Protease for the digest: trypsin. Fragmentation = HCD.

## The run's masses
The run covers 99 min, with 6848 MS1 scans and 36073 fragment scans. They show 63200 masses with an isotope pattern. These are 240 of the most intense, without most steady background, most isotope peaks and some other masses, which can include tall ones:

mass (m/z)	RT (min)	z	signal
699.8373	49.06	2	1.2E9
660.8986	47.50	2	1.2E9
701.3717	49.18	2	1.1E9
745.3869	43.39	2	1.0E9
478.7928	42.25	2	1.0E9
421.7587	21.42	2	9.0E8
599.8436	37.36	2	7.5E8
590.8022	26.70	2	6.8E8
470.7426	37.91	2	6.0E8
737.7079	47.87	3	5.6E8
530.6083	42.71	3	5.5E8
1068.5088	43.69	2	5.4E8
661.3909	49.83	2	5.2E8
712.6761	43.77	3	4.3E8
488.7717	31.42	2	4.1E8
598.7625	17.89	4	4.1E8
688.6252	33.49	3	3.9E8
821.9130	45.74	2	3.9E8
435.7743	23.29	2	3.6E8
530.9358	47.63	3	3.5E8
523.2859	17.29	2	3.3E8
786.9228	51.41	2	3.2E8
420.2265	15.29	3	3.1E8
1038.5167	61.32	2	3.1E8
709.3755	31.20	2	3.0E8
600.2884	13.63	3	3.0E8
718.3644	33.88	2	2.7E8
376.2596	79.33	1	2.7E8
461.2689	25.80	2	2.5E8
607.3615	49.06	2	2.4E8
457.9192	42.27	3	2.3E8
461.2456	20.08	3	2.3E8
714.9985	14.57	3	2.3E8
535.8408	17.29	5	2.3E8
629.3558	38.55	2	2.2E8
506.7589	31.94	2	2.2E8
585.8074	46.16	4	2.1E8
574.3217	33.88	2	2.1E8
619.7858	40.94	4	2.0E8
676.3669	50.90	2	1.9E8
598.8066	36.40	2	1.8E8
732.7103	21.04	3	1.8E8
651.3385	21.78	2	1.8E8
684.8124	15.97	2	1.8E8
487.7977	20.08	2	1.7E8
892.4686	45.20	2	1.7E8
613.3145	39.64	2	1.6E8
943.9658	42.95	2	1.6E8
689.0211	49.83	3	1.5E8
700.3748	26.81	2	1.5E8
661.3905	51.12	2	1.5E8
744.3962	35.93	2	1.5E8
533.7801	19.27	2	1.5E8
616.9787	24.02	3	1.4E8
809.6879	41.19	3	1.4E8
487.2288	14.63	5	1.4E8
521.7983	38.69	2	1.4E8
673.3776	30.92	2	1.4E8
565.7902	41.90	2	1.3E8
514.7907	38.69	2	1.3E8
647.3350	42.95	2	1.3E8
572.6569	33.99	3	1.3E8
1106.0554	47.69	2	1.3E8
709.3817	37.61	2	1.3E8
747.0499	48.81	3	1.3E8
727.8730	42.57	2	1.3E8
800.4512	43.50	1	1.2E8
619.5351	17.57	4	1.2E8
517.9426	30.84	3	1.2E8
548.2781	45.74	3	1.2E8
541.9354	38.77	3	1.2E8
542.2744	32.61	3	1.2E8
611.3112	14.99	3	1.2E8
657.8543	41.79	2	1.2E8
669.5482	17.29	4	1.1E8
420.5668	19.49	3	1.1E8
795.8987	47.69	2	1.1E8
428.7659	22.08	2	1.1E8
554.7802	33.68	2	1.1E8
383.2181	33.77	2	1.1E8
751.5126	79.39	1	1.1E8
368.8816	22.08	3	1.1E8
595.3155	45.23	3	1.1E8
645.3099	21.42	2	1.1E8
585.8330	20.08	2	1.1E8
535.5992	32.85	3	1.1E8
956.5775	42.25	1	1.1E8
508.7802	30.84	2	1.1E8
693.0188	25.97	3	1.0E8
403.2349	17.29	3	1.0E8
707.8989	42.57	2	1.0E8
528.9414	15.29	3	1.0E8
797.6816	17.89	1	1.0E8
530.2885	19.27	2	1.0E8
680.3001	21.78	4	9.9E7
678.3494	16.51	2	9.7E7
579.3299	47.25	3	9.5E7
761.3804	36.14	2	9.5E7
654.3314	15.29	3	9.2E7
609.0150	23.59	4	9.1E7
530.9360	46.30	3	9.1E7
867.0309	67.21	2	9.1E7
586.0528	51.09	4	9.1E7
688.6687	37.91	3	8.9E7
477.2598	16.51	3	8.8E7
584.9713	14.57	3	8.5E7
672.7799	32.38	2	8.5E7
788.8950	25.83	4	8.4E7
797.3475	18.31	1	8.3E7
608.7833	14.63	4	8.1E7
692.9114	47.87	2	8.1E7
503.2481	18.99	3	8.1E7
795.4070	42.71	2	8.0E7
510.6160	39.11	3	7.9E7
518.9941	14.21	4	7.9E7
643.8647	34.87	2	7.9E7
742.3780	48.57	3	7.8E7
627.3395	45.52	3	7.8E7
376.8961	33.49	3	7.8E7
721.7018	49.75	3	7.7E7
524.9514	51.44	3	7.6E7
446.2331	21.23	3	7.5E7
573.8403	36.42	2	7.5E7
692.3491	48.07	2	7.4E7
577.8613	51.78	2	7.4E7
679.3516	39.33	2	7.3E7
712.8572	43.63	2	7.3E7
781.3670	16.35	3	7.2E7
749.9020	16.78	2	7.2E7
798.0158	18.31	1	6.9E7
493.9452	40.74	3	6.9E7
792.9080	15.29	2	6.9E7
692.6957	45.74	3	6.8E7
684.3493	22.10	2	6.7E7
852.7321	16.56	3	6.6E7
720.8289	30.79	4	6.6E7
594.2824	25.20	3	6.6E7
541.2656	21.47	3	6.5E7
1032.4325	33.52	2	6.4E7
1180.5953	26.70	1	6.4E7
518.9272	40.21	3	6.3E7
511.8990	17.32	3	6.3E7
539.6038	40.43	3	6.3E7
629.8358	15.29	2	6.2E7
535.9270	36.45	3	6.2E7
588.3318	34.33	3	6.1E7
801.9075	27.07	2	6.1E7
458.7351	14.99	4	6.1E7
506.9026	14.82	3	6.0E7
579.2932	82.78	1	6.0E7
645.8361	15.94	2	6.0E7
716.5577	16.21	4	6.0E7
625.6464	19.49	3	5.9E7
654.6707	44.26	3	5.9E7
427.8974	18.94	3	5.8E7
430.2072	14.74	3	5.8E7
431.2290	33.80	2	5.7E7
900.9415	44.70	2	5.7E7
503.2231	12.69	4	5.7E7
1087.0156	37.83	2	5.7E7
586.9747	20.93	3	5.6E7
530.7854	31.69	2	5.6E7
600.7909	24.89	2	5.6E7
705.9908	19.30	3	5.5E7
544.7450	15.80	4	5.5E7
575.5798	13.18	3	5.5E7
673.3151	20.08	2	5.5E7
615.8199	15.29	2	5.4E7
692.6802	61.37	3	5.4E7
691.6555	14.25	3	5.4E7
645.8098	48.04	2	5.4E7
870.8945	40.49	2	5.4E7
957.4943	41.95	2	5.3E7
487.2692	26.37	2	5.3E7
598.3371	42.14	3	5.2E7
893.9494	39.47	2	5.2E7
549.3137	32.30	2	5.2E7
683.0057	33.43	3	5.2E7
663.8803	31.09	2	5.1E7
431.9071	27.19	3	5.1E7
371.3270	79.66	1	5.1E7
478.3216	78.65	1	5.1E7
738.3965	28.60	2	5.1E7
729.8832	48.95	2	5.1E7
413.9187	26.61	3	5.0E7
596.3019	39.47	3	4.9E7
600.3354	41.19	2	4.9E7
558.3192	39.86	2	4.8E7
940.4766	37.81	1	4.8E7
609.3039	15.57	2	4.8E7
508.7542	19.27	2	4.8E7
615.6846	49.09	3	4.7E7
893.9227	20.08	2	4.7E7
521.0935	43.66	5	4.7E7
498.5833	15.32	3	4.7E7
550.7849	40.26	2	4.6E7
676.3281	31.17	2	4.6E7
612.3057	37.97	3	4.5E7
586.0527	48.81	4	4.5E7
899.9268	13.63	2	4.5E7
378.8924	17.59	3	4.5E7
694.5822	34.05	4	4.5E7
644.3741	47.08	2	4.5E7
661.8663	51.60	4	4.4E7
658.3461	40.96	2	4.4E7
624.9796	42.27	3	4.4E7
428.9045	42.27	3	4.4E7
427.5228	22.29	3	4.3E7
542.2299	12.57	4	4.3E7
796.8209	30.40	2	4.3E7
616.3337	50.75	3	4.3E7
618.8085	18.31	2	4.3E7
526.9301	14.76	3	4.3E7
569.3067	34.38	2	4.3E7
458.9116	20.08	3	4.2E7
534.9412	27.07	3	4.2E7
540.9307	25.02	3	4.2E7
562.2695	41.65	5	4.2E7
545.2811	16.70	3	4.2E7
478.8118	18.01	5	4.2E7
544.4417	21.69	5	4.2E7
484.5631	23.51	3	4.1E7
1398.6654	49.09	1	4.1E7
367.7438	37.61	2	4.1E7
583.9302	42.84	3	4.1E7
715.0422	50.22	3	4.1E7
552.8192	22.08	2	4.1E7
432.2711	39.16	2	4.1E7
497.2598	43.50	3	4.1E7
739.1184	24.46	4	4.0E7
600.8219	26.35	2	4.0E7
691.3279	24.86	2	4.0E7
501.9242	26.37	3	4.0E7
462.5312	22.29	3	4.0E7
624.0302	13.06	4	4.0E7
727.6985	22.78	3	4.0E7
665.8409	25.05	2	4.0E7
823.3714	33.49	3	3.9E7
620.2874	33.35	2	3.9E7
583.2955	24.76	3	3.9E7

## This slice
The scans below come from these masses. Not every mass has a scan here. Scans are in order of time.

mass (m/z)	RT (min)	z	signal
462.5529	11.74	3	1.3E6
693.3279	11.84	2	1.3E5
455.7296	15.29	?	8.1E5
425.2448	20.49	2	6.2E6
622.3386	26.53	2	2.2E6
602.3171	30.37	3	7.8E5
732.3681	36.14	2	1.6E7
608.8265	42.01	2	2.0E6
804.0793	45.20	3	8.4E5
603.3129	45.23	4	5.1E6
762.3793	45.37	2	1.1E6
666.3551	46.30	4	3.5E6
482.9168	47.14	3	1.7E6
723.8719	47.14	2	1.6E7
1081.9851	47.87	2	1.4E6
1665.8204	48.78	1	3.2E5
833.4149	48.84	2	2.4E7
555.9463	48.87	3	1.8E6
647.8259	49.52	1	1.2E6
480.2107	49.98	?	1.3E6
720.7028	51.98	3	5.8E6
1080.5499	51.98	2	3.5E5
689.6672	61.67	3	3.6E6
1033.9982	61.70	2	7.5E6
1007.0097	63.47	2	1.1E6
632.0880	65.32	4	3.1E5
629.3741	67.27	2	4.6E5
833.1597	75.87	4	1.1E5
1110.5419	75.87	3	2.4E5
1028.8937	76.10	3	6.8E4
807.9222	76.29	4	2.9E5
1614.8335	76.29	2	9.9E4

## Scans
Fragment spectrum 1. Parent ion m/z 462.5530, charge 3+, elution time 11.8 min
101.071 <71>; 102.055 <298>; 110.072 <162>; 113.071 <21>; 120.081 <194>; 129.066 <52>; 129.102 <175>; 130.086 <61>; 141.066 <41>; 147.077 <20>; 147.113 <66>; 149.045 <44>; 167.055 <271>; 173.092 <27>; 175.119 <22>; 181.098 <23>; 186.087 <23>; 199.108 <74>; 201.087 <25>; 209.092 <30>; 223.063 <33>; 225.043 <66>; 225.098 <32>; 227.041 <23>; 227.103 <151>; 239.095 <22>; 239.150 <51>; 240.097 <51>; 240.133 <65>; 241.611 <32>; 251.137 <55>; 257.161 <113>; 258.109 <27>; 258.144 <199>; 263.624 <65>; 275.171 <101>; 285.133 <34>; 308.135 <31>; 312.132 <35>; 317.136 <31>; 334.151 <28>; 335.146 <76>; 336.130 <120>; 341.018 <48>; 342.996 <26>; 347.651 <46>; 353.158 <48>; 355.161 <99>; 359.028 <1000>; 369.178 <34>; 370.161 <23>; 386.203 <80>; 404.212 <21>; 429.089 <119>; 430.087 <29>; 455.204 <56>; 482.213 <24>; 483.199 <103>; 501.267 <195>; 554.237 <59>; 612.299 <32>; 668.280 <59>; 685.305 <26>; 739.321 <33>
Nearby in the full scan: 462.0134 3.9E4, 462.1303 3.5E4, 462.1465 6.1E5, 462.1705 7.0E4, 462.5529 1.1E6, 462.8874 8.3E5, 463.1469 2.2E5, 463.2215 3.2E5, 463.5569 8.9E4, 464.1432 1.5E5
First choice: QSHFANAEPEQK
Estimated confidence: 99%
Peak identities:
mz,ion
102.055,immonium E
258.144,y(2)-NH3
501.267,y(4)
120.081,immonium F
129.102,y(1)-H2O
110.072,immonium H
336.130,b(3)-NH3
257.161,y(2)-H2O
483.199,b(4)-NH3
275.171,y(2)
355.161,internal-PEQ
386.203,y(3)-H2O
335.146,b(3)-H2O
101.071,a(1)
147.113,y(1)
130.086,y(1)-NH3
668.280,b(6)-NH3
554.237,b(5)-NH3
251.137,y(4)++
353.158,b(3)
739.321,b(7)-NH3
612.299,y(5)-H2O
241.611,b(4)-H2O++
334.151,b(6)-H2O++
685.305,b(6)
482.213,b(4)-H2O
370.161,b(7)-NH3++
404.212,y(3)

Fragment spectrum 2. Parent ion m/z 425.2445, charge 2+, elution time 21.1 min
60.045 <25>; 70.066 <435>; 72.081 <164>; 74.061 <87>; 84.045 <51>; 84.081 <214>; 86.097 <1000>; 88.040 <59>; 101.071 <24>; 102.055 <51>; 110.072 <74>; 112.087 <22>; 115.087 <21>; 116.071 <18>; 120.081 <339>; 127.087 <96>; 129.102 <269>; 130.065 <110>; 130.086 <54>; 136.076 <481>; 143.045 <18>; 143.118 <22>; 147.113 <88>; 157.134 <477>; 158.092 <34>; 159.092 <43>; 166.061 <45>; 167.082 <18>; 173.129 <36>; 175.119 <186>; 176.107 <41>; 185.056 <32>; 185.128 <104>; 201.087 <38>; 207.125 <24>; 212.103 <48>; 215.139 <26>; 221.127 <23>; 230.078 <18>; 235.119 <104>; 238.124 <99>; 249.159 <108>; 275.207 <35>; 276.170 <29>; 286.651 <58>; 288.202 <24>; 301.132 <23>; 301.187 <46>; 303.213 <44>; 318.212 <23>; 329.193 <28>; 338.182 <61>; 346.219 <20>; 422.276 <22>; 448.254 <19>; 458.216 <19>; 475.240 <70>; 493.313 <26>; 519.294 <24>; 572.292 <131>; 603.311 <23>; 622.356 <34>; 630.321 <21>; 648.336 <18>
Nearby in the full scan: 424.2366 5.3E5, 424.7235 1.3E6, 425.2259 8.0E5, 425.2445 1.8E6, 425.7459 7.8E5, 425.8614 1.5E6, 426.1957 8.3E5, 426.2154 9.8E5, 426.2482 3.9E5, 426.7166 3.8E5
First choice: unassigned

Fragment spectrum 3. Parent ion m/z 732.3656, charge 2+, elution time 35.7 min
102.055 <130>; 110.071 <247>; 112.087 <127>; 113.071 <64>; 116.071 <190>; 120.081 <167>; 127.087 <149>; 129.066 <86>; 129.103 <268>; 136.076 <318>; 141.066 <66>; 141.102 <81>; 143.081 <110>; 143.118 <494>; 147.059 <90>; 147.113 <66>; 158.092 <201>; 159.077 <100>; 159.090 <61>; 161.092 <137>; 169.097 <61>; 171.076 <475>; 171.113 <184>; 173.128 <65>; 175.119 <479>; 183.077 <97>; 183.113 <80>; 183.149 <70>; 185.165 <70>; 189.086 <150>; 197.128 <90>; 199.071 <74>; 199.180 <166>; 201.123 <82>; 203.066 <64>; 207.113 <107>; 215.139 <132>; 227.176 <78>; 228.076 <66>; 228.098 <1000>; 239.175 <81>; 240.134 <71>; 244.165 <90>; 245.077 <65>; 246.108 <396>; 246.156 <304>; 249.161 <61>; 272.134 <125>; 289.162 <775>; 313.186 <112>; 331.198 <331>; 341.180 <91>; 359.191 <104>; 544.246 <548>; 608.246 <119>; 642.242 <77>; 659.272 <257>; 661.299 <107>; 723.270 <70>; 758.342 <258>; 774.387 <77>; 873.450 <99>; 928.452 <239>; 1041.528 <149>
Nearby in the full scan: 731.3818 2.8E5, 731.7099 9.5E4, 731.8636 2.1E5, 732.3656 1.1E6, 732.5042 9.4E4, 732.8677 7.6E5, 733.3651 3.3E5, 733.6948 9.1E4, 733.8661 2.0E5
First choice: STGIIGIVN(+0.98)GM(+15.99)DNR
Estimated confidence: 90%
Peak identities:
mz,ion
228.098,b(3)-H2O
289.162,y(2)
544.246,y(5)-CH4SO
175.119,y(1)
171.076,b(2)-H2O
246.108,b(3)
331.198,a(4)
758.342,y(7)-CH4SO
659.272,y(6)-CH4SO
928.452,y(9)-CH4SO
158.092,y(1)-NH3
189.086,b(2)
1041.528,y(10)-CH4SO
161.092,a(2)
112.087,immonium R-NH3
272.134,y(2)-NH3
608.246,y(5)
359.191,b(4)
341.180,b(4)-H2O
723.270,y(6)

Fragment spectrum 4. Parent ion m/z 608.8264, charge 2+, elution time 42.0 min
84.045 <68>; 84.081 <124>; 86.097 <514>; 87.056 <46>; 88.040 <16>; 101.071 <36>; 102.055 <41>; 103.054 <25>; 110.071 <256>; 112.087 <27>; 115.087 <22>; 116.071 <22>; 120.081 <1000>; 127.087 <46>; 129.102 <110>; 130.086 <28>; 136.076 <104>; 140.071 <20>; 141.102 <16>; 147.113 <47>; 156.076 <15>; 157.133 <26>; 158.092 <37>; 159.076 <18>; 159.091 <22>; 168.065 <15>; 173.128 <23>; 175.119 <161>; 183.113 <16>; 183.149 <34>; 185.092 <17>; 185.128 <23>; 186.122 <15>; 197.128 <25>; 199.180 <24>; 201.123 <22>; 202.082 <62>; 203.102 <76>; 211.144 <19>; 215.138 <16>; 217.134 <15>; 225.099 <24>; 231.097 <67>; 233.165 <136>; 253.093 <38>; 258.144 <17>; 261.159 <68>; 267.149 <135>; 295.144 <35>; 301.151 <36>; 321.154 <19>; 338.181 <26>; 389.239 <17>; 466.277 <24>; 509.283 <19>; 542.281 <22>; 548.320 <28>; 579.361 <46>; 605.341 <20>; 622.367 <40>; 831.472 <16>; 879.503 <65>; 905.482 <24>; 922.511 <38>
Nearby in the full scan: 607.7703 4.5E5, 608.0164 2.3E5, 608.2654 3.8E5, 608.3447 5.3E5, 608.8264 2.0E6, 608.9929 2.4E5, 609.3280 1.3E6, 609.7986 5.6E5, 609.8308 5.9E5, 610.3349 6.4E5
First choice: FFSNVIK(+43.01)YR
Estimated confidence: 55%
Peak identities:
mz,ion
120.081,immonium F
86.097,immonium L/I
175.119,y(1)
267.149,a(2)
136.076,immonium Y
202.082,internal-SN
87.056,immonium N
622.367,y(4)
922.511,y(7)
158.092,y(1)-NH3
301.151,internal-SNV
295.144,b(2)
112.087,immonium R-NH3
338.181,y(2)
905.482,y(7)-NH3
605.341,y(4)-NH3
321.154,y(2)-NH3
509.283,y(3)

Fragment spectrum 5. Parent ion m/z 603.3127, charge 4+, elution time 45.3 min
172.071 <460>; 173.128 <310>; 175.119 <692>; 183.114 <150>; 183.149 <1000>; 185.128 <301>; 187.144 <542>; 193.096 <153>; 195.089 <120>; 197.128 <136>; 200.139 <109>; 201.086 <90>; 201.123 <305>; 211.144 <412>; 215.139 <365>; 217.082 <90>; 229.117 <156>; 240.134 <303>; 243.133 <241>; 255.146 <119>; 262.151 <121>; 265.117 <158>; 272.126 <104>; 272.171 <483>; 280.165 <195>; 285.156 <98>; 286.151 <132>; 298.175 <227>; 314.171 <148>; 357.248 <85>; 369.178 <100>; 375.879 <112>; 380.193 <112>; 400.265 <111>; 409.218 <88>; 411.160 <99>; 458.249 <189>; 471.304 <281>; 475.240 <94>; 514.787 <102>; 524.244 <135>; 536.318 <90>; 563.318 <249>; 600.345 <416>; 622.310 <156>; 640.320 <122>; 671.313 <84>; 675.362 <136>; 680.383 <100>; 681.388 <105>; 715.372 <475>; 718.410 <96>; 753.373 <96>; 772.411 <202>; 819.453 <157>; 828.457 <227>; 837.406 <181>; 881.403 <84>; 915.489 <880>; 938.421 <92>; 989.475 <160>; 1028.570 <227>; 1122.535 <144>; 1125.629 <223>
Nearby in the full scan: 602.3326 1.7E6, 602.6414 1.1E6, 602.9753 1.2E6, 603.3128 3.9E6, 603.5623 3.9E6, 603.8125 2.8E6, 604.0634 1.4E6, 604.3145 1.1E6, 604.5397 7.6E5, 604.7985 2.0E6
First choice: AIELHGSELDGYPLSIDEAKPR
Estimated confidence: 99%
Peak identities:
mz,ion
915.489,y(8)
175.119,y(1)
272.171,y(2)
715.372,y(6)
600.345,y(5)
185.128,b(2)
471.304,y(4)
563.318,y(10)++
1028.570,y(9)
298.175,internal-PLS
828.457,y(7)
1125.629,y(10)
280.165,internal-PLS-H2O
458.249,y(8)++
837.406,b(8)
314.171,b(3)
1122.535,b(11)
255.146,y(2)-NH3
380.193,internal-ELH
375.879,y(10)+++
400.265,y(3)
514.787,y(9)++
411.160,internal-HGSE

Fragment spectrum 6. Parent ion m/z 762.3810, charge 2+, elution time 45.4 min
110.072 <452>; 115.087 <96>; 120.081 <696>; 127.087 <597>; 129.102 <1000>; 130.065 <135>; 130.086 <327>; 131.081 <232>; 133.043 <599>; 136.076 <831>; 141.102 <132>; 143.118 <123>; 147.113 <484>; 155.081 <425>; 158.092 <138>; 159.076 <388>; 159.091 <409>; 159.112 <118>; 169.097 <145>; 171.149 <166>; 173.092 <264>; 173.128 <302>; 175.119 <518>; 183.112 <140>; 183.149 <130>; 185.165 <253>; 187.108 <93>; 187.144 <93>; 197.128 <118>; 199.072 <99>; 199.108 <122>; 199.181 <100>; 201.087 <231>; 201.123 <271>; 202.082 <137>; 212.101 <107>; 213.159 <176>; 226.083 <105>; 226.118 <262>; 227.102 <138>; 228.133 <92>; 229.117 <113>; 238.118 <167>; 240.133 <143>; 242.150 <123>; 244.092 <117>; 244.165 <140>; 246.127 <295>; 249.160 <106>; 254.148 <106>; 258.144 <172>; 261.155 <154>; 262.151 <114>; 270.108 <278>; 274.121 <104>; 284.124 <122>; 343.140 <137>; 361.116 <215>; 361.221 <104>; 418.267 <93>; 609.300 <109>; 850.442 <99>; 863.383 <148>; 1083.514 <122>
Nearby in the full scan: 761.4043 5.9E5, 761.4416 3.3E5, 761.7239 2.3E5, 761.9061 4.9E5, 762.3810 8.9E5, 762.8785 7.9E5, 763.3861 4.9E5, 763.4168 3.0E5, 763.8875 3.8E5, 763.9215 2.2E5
First choice: AEC(+57.02)LSILQNSFNK
Estimated confidence: 98%
Peak identities:
mz,ion
129.102,y(1)-H2O
120.081,immonium F
133.043,immonium C(cam)
147.113,y(1)
130.086,y(1)-NH3
173.092,a(2)
201.087,b(2)
361.116,b(3)
261.155,y(2)
609.300,y(5)
850.442,y(7)

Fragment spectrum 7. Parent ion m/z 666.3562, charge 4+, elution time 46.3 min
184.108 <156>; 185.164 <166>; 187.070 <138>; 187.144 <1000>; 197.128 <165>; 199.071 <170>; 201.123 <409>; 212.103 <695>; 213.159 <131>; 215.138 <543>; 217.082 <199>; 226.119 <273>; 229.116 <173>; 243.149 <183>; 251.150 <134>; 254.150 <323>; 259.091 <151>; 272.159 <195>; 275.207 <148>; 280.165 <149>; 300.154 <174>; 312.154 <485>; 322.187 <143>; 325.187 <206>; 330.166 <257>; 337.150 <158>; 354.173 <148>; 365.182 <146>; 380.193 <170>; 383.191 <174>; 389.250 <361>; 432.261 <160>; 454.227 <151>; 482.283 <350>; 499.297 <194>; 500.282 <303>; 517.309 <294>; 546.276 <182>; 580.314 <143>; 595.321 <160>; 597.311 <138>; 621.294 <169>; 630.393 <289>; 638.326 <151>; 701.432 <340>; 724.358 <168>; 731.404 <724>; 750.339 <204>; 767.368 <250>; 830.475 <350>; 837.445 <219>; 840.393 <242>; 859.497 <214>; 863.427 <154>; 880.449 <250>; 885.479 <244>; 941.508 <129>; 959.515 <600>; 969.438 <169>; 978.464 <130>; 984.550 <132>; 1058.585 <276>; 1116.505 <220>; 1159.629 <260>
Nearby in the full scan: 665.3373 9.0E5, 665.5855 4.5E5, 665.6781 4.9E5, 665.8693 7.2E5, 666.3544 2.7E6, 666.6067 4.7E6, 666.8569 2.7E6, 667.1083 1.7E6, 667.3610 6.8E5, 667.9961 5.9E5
First choice: ISK(+43.01)EHLEPNLEGLTVEEAIQNKK
Estimated confidence: 75%
Alternatives: (+43.01)-ISKEHLEPNLEGLTVEEAIQNKK - 10%
Peak identities, taking the likeliest candidate:
mz,ion
959.515,y(8)
312.154,internal-TVE-H2O
201.123,b(2)
389.250,y(3)
830.475,y(7)
701.432,y(6)
254.150,internal-GLT-H2O
500.282,y(4)-NH3
517.309,y(4)
630.393,y(5)
1058.585,y(9)
1159.629,y(10)
330.166,internal-TVE
880.449,b(7)
325.187,internal-PNL
272.159,internal-GLT
499.297,y(4)-H2O
546.276,b(9)++
300.154,internal-LEG
380.193,internal-EHL
621.294,b(5)-NH3
863.427,b(7)-NH3
454.227,internal-LEPN
638.326,b(5)
275.207,y(2)
580.314,y(10)++
941.508,y(8)-H2O

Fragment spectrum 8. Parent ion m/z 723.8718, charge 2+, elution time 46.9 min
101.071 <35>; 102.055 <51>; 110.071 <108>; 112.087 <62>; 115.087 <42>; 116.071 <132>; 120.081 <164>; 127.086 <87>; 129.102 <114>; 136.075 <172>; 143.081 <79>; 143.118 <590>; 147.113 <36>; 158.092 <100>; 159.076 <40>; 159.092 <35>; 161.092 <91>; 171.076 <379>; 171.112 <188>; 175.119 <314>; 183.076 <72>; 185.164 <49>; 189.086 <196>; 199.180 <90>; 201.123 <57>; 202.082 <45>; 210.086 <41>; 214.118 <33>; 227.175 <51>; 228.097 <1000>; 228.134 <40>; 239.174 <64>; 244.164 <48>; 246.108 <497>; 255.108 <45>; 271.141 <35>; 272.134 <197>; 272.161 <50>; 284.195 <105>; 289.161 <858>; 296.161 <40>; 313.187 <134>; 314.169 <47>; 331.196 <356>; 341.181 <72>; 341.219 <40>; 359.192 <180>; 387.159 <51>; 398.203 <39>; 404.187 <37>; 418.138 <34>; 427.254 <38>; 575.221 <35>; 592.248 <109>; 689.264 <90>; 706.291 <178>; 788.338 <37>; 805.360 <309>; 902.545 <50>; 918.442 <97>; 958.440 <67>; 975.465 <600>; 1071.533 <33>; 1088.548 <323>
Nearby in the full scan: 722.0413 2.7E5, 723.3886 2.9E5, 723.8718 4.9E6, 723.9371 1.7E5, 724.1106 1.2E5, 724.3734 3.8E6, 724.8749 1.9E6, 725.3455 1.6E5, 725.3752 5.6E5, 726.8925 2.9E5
Against scan 3, the neutral mass is about 16.99 Da lighter. Recurring here: that scan's b(2), b(3), b(4), y(1) and y(2). Moved by the same mass: scan 3's y(6) to 706.291.
First choice: STGIIGIVNGMDNR
Estimated confidence: 99%
Peak identities:
mz,ion
228.097,b(3)-H2O
289.161,y(2)
975.465,y(9)
143.118,internal-GI-CO
246.108,b(3)
171.076,b(2)-H2O
331.196,a(4)
1088.548,y(10)
175.119,y(1)
805.360,y(7)
272.134,y(2)-NH3
189.086,b(2)
171.112,internal-GI
359.192,b(4)
706.291,y(6)
592.248,y(5)
284.195,internal-GII
158.092,y(1)-NH3
918.442,y(8)
161.092,a(2)
199.180,internal-II-CO
689.264,y(6)-NH3
341.181,b(4)-H2O
958.440,y(9)-NH3
112.087,immonium R-NH3
387.159,y(3)-NH3
227.175,internal-II
272.161,internal-TGI
159.076,internal-TG
341.219,internal-GIIG
404.187,y(3)
788.338,y(7)-NH3
271.141,internal-VNG
575.221,y(5)-NH3
418.138,internal-NGMD
214.118,internal-VN

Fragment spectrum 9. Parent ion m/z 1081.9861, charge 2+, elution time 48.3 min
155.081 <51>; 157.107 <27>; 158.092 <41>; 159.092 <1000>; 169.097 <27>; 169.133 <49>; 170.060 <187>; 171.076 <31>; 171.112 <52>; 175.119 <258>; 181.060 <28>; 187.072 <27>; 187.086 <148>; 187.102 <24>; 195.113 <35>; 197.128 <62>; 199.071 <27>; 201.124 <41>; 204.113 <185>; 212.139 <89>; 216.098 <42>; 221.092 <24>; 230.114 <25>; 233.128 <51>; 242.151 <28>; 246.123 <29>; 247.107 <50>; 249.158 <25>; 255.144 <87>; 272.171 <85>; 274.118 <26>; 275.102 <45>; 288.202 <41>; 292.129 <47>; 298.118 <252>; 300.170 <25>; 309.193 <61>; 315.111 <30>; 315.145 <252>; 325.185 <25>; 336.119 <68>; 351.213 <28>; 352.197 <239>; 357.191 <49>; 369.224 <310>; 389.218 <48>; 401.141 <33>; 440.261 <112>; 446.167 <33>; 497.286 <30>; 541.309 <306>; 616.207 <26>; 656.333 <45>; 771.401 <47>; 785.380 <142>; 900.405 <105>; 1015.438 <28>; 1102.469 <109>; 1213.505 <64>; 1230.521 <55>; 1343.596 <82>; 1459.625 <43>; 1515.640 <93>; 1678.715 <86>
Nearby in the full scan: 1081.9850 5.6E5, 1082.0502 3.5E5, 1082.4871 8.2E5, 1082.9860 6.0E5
First choice: GIWQYGDIQSDDEDTAPPR
Estimated confidence: 99%
Peak identities:
mz,ion
159.092,immonium W
369.224,y(3)
541.309,y(5)
175.119,y(1)
315.145,internal-WQ
352.197,y(3)-NH3
785.380,y(7)
440.261,y(4)
1102.469,y(10)
900.405,y(8)
1515.640,y(14)
255.144,y(2)-NH3
1678.715,y(15)
272.171,y(2)
1343.596,y(12)
336.119,internal-YGD
1213.505,y(11)-NH3
1230.521,y(11)
171.112,b(2)
357.191,b(3)
292.129,internal-QY
656.333,y(6)
216.098,internal-QS
158.092,y(1)-NH3
195.113,internal-PP
242.151,internal-IQ
351.213,y(3)-H2O
1015.438,y(9)
157.107,y(1)-H2O
169.097,internal-AP
300.170,internal-IW
221.092,internal-YG

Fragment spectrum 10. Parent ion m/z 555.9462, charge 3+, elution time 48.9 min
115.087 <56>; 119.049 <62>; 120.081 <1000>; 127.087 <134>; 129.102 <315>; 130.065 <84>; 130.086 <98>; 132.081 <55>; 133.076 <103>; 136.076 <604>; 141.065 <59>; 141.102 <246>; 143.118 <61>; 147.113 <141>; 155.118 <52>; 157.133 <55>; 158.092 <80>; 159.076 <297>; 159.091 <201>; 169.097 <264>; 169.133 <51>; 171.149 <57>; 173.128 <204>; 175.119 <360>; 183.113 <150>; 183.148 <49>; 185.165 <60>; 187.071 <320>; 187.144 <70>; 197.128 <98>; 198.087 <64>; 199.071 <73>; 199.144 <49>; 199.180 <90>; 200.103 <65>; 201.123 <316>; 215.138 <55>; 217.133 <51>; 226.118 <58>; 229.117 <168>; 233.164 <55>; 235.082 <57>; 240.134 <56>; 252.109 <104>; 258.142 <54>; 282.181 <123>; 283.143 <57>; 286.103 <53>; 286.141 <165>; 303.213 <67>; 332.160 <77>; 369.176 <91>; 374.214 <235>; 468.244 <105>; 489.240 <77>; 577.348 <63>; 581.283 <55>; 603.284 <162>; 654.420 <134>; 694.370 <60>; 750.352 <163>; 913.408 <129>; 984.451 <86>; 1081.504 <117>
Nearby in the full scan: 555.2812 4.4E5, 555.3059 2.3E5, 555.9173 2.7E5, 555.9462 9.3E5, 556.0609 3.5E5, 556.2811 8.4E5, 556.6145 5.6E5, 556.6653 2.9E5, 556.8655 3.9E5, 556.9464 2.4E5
First choice: DAVVTVPAYFNDAQR
Estimated confidence: 99%
Peak identities:
mz,ion
120.081,immonium F
136.076,immonium Y
175.119,y(1)
187.071,b(2)
201.123,internal-VT
159.076,a(2)
169.097,internal-PA
141.102,internal-PA-CO
374.214,y(3)
173.128,internal-VT-CO
286.141,b(3)
750.352,y(6)
603.284,y(5)
183.113,internal-VT-H2O
913.408,y(7)
1081.504,y(9)
468.244,b(5)-H2O
197.128,internal-VP
984.451,y(8)
158.092,y(1)-NH3
332.160,internal-PAY
489.240,y(4)
200.103,internal-AQ
171.149,internal-VV-CO
258.142,a(3)
169.133,internal-VP-CO
199.144,internal-VV

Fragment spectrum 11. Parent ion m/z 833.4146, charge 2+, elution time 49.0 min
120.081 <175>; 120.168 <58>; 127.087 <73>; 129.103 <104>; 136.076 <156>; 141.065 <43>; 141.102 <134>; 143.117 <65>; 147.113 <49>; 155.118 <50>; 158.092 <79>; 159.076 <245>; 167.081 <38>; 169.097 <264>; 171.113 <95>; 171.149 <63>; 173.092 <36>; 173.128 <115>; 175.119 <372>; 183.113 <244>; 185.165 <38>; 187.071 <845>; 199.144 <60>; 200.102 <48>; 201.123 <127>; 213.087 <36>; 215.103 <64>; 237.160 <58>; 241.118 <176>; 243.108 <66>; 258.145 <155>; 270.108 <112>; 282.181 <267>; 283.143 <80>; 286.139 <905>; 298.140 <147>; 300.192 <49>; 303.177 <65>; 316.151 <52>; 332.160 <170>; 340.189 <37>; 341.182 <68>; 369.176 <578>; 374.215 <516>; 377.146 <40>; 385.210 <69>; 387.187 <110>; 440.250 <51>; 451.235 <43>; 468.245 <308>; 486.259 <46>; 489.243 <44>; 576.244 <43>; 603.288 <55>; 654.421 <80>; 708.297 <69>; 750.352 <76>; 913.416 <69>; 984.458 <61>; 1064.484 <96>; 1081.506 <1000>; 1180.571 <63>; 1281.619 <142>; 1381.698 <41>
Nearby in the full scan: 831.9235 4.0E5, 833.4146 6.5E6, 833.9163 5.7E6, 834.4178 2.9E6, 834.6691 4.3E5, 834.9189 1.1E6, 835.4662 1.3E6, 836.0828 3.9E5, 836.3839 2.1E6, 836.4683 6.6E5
The same neutral mass as scan 10, at another charge and at about the same time. Shared peaks include scan 10's y(1), y(3), y(4), y(5), y(6), y(7), y(8) and y(9).
First choice: DAVVTVPAYFNDAQR
Estimated confidence: 99%
Peak identities:
mz,ion
1081.506,y(9)
286.139,b(3)
187.071,b(2)
374.215,y(3)
175.119,y(1)
468.245,b(5)-H2O
282.181,internal-VVT-H2O
169.097,internal-PA
159.076,a(2)
183.113,internal-VT-H2O
120.081,immonium F
332.160,internal-PAY
136.076,immonium Y
258.145,a(3)
1281.619,y(11)
141.102,internal-PA-CO
201.123,internal-VT
173.128,internal-VT-CO
1064.484,y(9)-NH3
171.113,internal-AV
158.092,y(1)-NH3
750.352,y(6)
385.210,b(4)
708.297,internal-PAYFND
913.416,y(7)
303.177,y(2)
143.117,internal-AV-CO
1180.571,y(10)
171.149,internal-VV-CO
984.458,y(8)
199.144,internal-VV
603.288,y(5)
300.192,internal-VVT
200.102,internal-AQ
486.259,b(5)
489.243,y(4)
377.146,internal-FND

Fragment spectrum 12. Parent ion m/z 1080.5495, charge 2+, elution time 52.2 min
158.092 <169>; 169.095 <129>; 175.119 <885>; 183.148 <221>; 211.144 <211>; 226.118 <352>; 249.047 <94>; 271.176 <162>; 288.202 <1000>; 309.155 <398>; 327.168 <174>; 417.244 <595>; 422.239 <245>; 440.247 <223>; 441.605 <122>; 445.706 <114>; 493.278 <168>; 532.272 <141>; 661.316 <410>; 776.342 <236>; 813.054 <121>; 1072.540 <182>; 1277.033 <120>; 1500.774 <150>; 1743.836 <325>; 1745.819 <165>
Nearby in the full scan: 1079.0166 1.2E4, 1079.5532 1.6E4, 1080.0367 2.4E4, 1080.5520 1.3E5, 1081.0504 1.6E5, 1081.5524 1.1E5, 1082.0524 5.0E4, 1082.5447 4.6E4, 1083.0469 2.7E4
First choice: LPAGTIAYLVNRDDEDELR
Estimated confidence: 90%
Peak identities:
mz,ion
288.202,y(2)
175.119,y(1)
417.244,y(3)
661.316,y(5)
226.118,internal-PAG
1743.836,b(16)
422.239,b(5)-H2O
776.342,y(6)
440.247,b(5)
183.148,a(2)
211.144,b(2)
327.168,internal-PAGT
158.092,y(1)-NH3
271.176,y(2)-NH3
532.272,y(4)
169.095,internal-PA

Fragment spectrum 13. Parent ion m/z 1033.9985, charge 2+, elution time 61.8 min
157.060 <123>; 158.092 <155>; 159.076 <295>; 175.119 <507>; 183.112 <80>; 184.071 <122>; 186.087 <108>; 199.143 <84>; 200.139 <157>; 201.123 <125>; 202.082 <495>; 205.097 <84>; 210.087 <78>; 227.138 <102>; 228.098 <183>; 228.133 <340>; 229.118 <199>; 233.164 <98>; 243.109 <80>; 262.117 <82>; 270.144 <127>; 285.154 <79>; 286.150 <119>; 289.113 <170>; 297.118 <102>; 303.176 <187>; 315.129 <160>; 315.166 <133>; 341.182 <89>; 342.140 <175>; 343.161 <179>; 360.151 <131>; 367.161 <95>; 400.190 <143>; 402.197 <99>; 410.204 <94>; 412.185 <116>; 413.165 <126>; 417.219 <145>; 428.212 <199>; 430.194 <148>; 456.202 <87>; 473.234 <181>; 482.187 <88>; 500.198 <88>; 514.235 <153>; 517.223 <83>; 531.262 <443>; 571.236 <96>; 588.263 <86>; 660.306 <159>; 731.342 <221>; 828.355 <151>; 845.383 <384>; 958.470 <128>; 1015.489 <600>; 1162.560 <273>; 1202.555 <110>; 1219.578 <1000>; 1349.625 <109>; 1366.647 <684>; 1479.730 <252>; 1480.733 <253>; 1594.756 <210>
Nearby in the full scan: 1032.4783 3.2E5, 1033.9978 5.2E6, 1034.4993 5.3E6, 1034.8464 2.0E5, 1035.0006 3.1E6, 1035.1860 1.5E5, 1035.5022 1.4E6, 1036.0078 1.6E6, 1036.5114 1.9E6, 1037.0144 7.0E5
First choice: ASSNLDLFGFGINAENNQR
Estimated confidence: 99%
Peak identities:
mz,ion
1219.578,y(11)
1366.647,y(12)
1015.489,y(9)
175.119,y(1)
202.082,internal-SN
531.262,y(4)
845.383,y(7)
228.133,internal-NL
159.076,b(2)
1162.560,y(10)
1480.733,y(13) 13C
1479.730,y(13)
731.342,y(6)
1594.756,y(14)
428.212,internal-INAE
229.118,internal-LD
303.176,y(2)
228.098,b(3)-H2O
473.234,b(5)
343.161,internal-NLD
342.140,b(4)-H2O
289.113,internal-SSN
315.129,internal-NAE
660.306,y(5)
200.139,internal-NL-CO
158.092,y(1)-NH3
514.235,y(4)-NH3
828.355,y(7)-NH3
430.194,internal-SNLD
417.219,y(3)
400.190,y(3)-NH3
315.166,internal-SNL
360.151,b(4)
958.470,y(8)
201.123,internal-LD-CO
184.071,internal-SN-H2O
286.150,y(2)-NH3
1202.555,y(11)-NH3
1349.625,y(12)-NH3
186.087,internal-NA
297.118,internal-NAE-H2O
402.197,internal-SSNL
571.236,b(6)-NH3
588.263,b(6)
205.097,internal-FG
262.117,internal-GFG
243.109,internal-NQ
285.154,internal-GIN

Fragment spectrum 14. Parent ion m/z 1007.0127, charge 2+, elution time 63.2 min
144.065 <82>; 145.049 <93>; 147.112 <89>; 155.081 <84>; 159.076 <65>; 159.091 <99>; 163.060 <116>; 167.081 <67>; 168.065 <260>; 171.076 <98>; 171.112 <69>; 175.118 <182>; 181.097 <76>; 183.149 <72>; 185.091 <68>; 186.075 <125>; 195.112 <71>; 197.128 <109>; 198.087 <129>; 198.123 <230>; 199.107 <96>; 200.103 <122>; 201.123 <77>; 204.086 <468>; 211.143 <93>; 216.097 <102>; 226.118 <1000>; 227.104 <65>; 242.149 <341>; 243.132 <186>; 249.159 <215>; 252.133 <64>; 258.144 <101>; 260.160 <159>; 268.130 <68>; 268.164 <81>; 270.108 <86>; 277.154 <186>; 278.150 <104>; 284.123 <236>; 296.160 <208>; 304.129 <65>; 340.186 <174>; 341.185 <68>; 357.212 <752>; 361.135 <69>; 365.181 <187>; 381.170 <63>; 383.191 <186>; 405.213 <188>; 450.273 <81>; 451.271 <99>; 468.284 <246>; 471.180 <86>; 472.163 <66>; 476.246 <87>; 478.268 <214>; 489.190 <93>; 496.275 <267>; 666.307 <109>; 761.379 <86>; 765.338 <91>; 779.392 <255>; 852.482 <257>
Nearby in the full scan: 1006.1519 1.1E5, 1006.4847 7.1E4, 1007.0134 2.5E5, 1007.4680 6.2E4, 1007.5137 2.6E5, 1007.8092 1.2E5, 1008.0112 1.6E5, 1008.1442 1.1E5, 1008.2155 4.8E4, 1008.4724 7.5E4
First choice: YLQASSDIPADPPTSLPQI
Estimated confidence: 90%
Peak identities:
mz,ion
357.212,y(3)
242.149,y(2)-H2O
496.275,internal-PPTSL
852.482,y(8)
284.123,internal-PAD
249.159,a(2)
296.160,internal-PPT
405.213,b(3)
383.191,internal-PPTS
243.132,y(2)-NH3
277.154,b(2)
340.186,y(3)-NH3
260.160,y(2)
278.150,internal-PPT-H2O
765.338,b(7)
476.246,b(4)
361.135,internal-ASSD

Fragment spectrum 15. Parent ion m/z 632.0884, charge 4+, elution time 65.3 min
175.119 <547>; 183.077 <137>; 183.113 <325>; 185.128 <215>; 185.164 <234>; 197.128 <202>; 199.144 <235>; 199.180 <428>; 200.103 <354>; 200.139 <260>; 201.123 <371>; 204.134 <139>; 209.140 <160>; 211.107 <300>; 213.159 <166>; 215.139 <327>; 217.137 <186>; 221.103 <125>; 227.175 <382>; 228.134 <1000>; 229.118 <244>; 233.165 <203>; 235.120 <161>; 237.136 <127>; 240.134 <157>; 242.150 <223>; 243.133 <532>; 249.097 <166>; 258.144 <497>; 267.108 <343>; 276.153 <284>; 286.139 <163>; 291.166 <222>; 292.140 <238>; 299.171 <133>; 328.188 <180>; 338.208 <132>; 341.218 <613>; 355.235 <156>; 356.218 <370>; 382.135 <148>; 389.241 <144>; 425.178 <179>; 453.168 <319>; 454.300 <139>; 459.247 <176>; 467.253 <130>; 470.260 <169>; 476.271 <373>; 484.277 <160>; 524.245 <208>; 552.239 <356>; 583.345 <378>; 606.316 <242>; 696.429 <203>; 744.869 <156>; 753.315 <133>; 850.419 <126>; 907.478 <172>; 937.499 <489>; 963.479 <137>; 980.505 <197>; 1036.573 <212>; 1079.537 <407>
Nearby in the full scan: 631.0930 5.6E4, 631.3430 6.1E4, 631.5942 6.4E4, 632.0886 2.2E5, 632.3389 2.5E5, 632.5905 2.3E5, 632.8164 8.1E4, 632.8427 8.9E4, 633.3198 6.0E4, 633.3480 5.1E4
First choice: unassigned

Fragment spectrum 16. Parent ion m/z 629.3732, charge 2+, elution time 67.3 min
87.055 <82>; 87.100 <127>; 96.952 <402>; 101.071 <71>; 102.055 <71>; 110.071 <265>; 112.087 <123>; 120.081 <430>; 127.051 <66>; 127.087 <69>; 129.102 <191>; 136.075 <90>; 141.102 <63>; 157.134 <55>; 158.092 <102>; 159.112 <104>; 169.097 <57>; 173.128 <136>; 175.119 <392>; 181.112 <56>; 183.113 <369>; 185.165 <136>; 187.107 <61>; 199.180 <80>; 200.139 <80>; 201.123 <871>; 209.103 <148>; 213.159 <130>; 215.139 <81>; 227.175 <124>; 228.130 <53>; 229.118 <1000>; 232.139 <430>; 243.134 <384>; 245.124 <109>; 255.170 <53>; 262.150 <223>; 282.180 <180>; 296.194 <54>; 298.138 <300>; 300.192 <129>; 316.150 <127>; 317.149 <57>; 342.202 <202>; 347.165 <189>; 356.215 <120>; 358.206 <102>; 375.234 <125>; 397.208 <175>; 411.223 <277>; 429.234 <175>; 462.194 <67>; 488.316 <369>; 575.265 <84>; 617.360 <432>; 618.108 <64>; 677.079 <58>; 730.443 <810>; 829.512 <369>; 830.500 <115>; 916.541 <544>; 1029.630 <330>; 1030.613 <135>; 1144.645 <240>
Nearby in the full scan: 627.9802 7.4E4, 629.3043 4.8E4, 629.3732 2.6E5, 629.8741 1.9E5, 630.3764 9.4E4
First choice: IDLSVIEILSR
Estimated confidence: 90%
Alternatives: IDISVIEILSR - 10%
Peak identities, taking the likeliest candidate:
mz,ion
229.118,b(2)
201.123,a(2)
730.443,y(6)
916.541,y(8)
617.360,y(5)
175.119,y(1)
243.134,internal-IE
488.316,y(4)
829.512,y(7)
1029.630,y(9)
298.138,internal-DLS-H2O
411.223,b(4)-H2O
1144.645,y(10)
262.150,y(2)
342.202,b(3)
282.180,internal-LSV-H2O
429.234,b(4)
185.165,internal-VI-CO
213.159,internal-VI
300.192,internal-LSV
316.150,internal-DLS
375.234,y(3)
227.175,internal-IL
112.087,immonium R-NH3
356.215,internal-IEI
245.124,y(2)-NH3
159.112,internal-SV-CO
358.206,y(3)-NH3
158.092,y(1)-NH3
215.139,internal-IE-CO
199.180,internal-IL-CO
102.055,immonium E
187.107,internal-SV
169.097,internal-SV-H2O

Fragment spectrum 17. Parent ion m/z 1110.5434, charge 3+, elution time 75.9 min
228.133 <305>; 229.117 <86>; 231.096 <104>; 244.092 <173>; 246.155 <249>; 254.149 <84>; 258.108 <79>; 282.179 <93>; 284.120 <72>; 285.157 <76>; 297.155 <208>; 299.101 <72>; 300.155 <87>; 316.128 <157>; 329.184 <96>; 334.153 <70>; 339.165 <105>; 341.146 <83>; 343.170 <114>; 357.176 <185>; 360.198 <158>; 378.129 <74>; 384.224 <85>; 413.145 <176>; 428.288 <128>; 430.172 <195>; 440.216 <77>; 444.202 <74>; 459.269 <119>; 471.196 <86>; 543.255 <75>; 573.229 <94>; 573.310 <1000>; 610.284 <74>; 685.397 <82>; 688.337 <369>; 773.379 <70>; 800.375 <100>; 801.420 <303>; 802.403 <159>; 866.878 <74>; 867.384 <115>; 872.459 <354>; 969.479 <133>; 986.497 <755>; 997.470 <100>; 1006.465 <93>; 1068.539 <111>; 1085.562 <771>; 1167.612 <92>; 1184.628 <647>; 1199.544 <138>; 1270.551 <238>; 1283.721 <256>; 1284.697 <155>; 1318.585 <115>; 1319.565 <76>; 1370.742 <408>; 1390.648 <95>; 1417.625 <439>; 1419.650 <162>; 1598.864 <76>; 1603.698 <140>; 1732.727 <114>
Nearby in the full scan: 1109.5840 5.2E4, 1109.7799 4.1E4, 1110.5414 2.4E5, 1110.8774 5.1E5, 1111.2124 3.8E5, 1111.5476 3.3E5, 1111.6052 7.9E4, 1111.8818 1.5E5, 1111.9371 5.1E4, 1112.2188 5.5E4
First choice: VGAETENVFHDAFWENLSVVVNALDNVNAR
Estimated confidence: 99%
Peak identities:
mz,ion
573.310,y(5)
1085.562,y(10)
986.497,y(9)
1184.628,y(11)
1417.625,b(13)
1370.742,y(13)
688.337,y(6)
872.459,y(8)
228.133,b(3)
801.420,y(7)
1283.721,y(12)
246.155,y(2)
1270.551,b(12)
430.172,internal-WEN
357.176,b(4)
244.092,internal-EN
360.198,y(3)
316.128,internal-WE
1603.698,b(14)
1199.544,b(11)
969.479,y(9)-NH3
459.269,y(4)
867.384,b(15)++ 13C
343.170,y(3)-NH3
1732.727,b(15)
1068.539,y(10)-NH3
339.165,b(4)-H2O
231.096,internal-ET
800.375,b(8)
1167.612,y(11)-NH3
300.155,internal-ALD
471.196,internal-FHDA
229.117,internal-LD
384.224,internal-VVNA
258.108,internal-GAE
440.216,b(5)-H2O
285.157,internal-VNA
543.255,internal-WENL
866.878,b(15)++
334.153,internal-FW

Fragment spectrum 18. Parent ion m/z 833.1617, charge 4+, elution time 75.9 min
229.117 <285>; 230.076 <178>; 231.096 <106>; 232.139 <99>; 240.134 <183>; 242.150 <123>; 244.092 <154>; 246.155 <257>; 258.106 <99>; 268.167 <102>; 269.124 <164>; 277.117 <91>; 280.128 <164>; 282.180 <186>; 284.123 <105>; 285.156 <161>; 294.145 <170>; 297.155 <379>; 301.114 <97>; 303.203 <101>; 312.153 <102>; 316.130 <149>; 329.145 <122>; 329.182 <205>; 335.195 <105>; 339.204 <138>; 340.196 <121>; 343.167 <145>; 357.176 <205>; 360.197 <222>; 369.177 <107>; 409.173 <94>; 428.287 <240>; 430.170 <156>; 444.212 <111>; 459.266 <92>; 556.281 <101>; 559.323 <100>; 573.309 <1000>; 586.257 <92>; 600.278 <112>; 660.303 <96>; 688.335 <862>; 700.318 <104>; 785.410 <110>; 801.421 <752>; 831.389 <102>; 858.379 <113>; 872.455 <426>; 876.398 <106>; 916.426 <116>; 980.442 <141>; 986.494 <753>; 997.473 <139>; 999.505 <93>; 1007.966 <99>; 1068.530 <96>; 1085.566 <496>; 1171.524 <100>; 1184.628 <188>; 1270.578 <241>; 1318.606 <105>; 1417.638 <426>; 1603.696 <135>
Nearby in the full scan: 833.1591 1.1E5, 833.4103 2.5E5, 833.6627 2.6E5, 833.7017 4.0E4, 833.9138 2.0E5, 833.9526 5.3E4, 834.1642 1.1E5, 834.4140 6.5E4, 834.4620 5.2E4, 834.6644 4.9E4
The same neutral mass as scan 17, at another charge and at about the same time. Shared peaks include scan 17's y(4), y(5), y(6), y(7), y(8), y(9), y(10) and y(11).
First choice: VGAETENVFHDAFWENLSVVVNALDNVNAR
Estimated confidence: 99%
Peak identities:
mz,ion
573.309,y(5)
688.335,y(6)
986.494,y(9)
801.421,y(7)
1085.566,y(10)
872.455,y(8)
1417.638,b(13)
229.117,internal-LD
246.155,y(2)
1270.578,b(12)
360.197,y(3)
357.176,b(4)
329.182,a(4)
1184.628,y(11)
230.076,internal-DN
285.156,internal-VNA
430.170,internal-WEN
244.092,internal-EN
316.130,internal-WE
343.167,y(3)-NH3
980.442,b(17)++
1603.696,b(14)
329.145,internal-DNV
858.379,b(15)-NH3++
231.096,internal-ET
700.318,b(13)-H2O++
556.281,y(5)-NH3
258.106,internal-GAE
1068.530,y(10)-NH3
459.266,y(4)

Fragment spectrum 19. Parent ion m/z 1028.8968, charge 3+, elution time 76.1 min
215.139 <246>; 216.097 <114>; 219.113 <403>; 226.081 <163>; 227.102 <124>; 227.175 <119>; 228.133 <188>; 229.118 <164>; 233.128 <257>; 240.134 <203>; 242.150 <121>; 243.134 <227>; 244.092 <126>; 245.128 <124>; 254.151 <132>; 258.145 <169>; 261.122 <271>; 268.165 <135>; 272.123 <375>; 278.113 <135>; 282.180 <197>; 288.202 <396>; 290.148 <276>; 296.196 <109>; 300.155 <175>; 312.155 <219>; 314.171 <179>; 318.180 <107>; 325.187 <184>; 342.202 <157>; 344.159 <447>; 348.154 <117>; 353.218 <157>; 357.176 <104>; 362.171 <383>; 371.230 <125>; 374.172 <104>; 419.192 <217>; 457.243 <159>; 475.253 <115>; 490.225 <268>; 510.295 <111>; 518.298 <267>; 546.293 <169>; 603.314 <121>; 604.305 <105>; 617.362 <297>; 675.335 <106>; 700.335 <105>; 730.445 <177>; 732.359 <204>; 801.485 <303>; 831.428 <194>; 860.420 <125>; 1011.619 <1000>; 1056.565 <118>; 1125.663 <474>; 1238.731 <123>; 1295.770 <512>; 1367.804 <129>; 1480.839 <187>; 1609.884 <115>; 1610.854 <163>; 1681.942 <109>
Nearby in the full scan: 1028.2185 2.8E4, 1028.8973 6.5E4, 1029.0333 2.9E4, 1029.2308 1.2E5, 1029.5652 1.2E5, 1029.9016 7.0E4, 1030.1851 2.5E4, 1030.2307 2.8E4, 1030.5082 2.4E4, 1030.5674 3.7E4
First choice: AFAEALEVVPYTLAENAGLNPIAIVTELR
Estimated confidence: 99%
Peak identities:
mz,ion
1011.619,y(9)
1295.770,y(12)
1125.663,y(10)
344.159,internal-PYT-H2O
219.113,b(2)
288.202,y(2)
362.171,internal-PYT
272.123,internal-AEA
801.485,y(7)
617.362,y(5)
290.148,b(3)
261.122,internal-PY
490.225,b(5)
518.298,y(4)
233.128,internal-PY-CO
215.139,internal-TL
243.134,internal-LE
419.192,b(4)
732.359,b(7)
282.180,internal-PIA
831.428,b(8)
228.133,internal-LN
1480.839,y(14)
325.187,internal-LNP
314.171,internal-EAL
730.445,y(6)
546.293,internal-PYTLA
229.118,internal-EV
226.081,internal-EN-H2O
342.202,internal-LEV
244.092,internal-EN
1238.731,y(11)
603.314,b(6)
242.150,internal-AGL
348.154,internal-FAE
1609.884,y(15)
475.253,internal-PYTL
216.097,internal-EN-CO
296.196,internal-VVP
675.335,internal-PYTLAE

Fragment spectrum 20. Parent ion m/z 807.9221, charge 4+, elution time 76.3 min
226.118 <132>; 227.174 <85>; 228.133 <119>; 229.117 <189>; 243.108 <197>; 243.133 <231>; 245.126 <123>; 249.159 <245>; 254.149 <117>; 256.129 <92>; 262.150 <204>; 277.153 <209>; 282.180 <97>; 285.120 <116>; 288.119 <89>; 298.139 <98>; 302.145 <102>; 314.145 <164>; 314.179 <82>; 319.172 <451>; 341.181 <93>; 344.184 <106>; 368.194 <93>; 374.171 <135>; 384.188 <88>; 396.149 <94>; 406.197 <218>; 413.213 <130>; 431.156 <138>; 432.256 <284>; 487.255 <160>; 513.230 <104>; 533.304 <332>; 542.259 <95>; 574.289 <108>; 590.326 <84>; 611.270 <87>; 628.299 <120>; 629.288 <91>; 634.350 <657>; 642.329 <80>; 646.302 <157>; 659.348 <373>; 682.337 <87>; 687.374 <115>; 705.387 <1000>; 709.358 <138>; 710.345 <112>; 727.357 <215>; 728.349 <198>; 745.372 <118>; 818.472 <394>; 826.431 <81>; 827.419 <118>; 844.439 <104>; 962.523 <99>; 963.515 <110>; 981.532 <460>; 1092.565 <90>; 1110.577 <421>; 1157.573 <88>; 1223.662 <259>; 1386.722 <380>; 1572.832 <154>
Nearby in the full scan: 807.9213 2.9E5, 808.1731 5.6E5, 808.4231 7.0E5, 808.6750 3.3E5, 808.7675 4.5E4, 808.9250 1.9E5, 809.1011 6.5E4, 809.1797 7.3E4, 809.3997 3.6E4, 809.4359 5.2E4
First choice: TLESNTVVAGGGAVESALSVYLEYLATTLGSR
Estimated confidence: 99%
Peak identities:
mz,ion
705.387,y(7)
634.350,y(6)
981.532,y(9)
319.172,y(3)
1110.577,y(10)
818.472,y(8)
1386.722,y(12)
533.304,y(5)
432.256,y(4)
1223.662,y(11)
249.159,internal-YL-CO
243.133,internal-LE
406.197,internal-YLE
727.357,b(7)-H2O
277.153,internal-YL
262.150,y(2)
728.349,b(7)-NH3
243.108,internal-AGGG
229.117,internal-VE
646.302,b(6)
1572.832,y(14)
245.126,y(2)-NH3
228.133,internal-VAG
827.419,b(8)-NH3
745.372,b(7)
687.374,y(7)-H2O
963.515,y(9)-H2O
344.184,b(3)
844.439,b(8)
302.145,y(3)-NH3
1092.565,y(10)-H2O
288.119,internal-ESA
1157.573,b(13)
826.431,b(8)-H2O

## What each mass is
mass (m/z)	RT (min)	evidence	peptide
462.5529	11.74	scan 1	QSHFANAEPEQK
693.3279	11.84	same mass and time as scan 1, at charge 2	QSHFANAEPEQK
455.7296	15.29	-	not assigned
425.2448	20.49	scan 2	not assigned
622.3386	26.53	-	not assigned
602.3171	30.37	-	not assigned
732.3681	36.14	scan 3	STGIIGIVN(+0.98)GM(+15.99)DNR
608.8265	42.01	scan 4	FFSNVIK(+43.01)YR (uncertain)
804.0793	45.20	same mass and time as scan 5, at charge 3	AIELHGSELDGYPLSIDEAKPR
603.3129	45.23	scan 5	AIELHGSELDGYPLSIDEAKPR
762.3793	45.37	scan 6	AEC(+57.02)LSILQNSFNK
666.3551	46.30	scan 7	ISK(+43.01)EHLEPNLEGLTVEEAIQNKK (site uncertain)
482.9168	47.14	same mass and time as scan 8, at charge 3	STGIIGIVNGMDNR
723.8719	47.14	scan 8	STGIIGIVNGMDNR
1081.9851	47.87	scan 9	GIWQYGDIQSDDEDTAPPR
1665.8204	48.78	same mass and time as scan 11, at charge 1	DAVVTVPAYFNDAQR
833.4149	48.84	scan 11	DAVVTVPAYFNDAQR
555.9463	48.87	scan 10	DAVVTVPAYFNDAQR
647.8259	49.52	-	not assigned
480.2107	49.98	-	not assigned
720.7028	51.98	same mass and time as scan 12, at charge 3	LPAGTIAYLVNRDDEDELR
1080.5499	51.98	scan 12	LPAGTIAYLVNRDDEDELR
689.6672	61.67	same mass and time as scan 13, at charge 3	ASSNLDLFGFGINAENNQR
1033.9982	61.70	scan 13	ASSNLDLFGFGINAENNQR
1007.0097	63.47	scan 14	YLQASSDIPADPPTSLPQI
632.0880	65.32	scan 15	not assigned
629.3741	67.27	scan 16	IDLSVIEILSR
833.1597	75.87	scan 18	VGAETENVFHDAFWENLSVVVNALDNVNAR
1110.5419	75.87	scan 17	VGAETENVFHDAFWENLSVVVNALDNVNAR
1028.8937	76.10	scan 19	AFAEALEVVPYTLAENAGLNPIAIVTELR
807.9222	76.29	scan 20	TLESNTVVAGGGAVESALSVYLEYLATTLGSR
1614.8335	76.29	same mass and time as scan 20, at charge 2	TLESNTVVAGGGAVESALSVYLEYLATTLGSR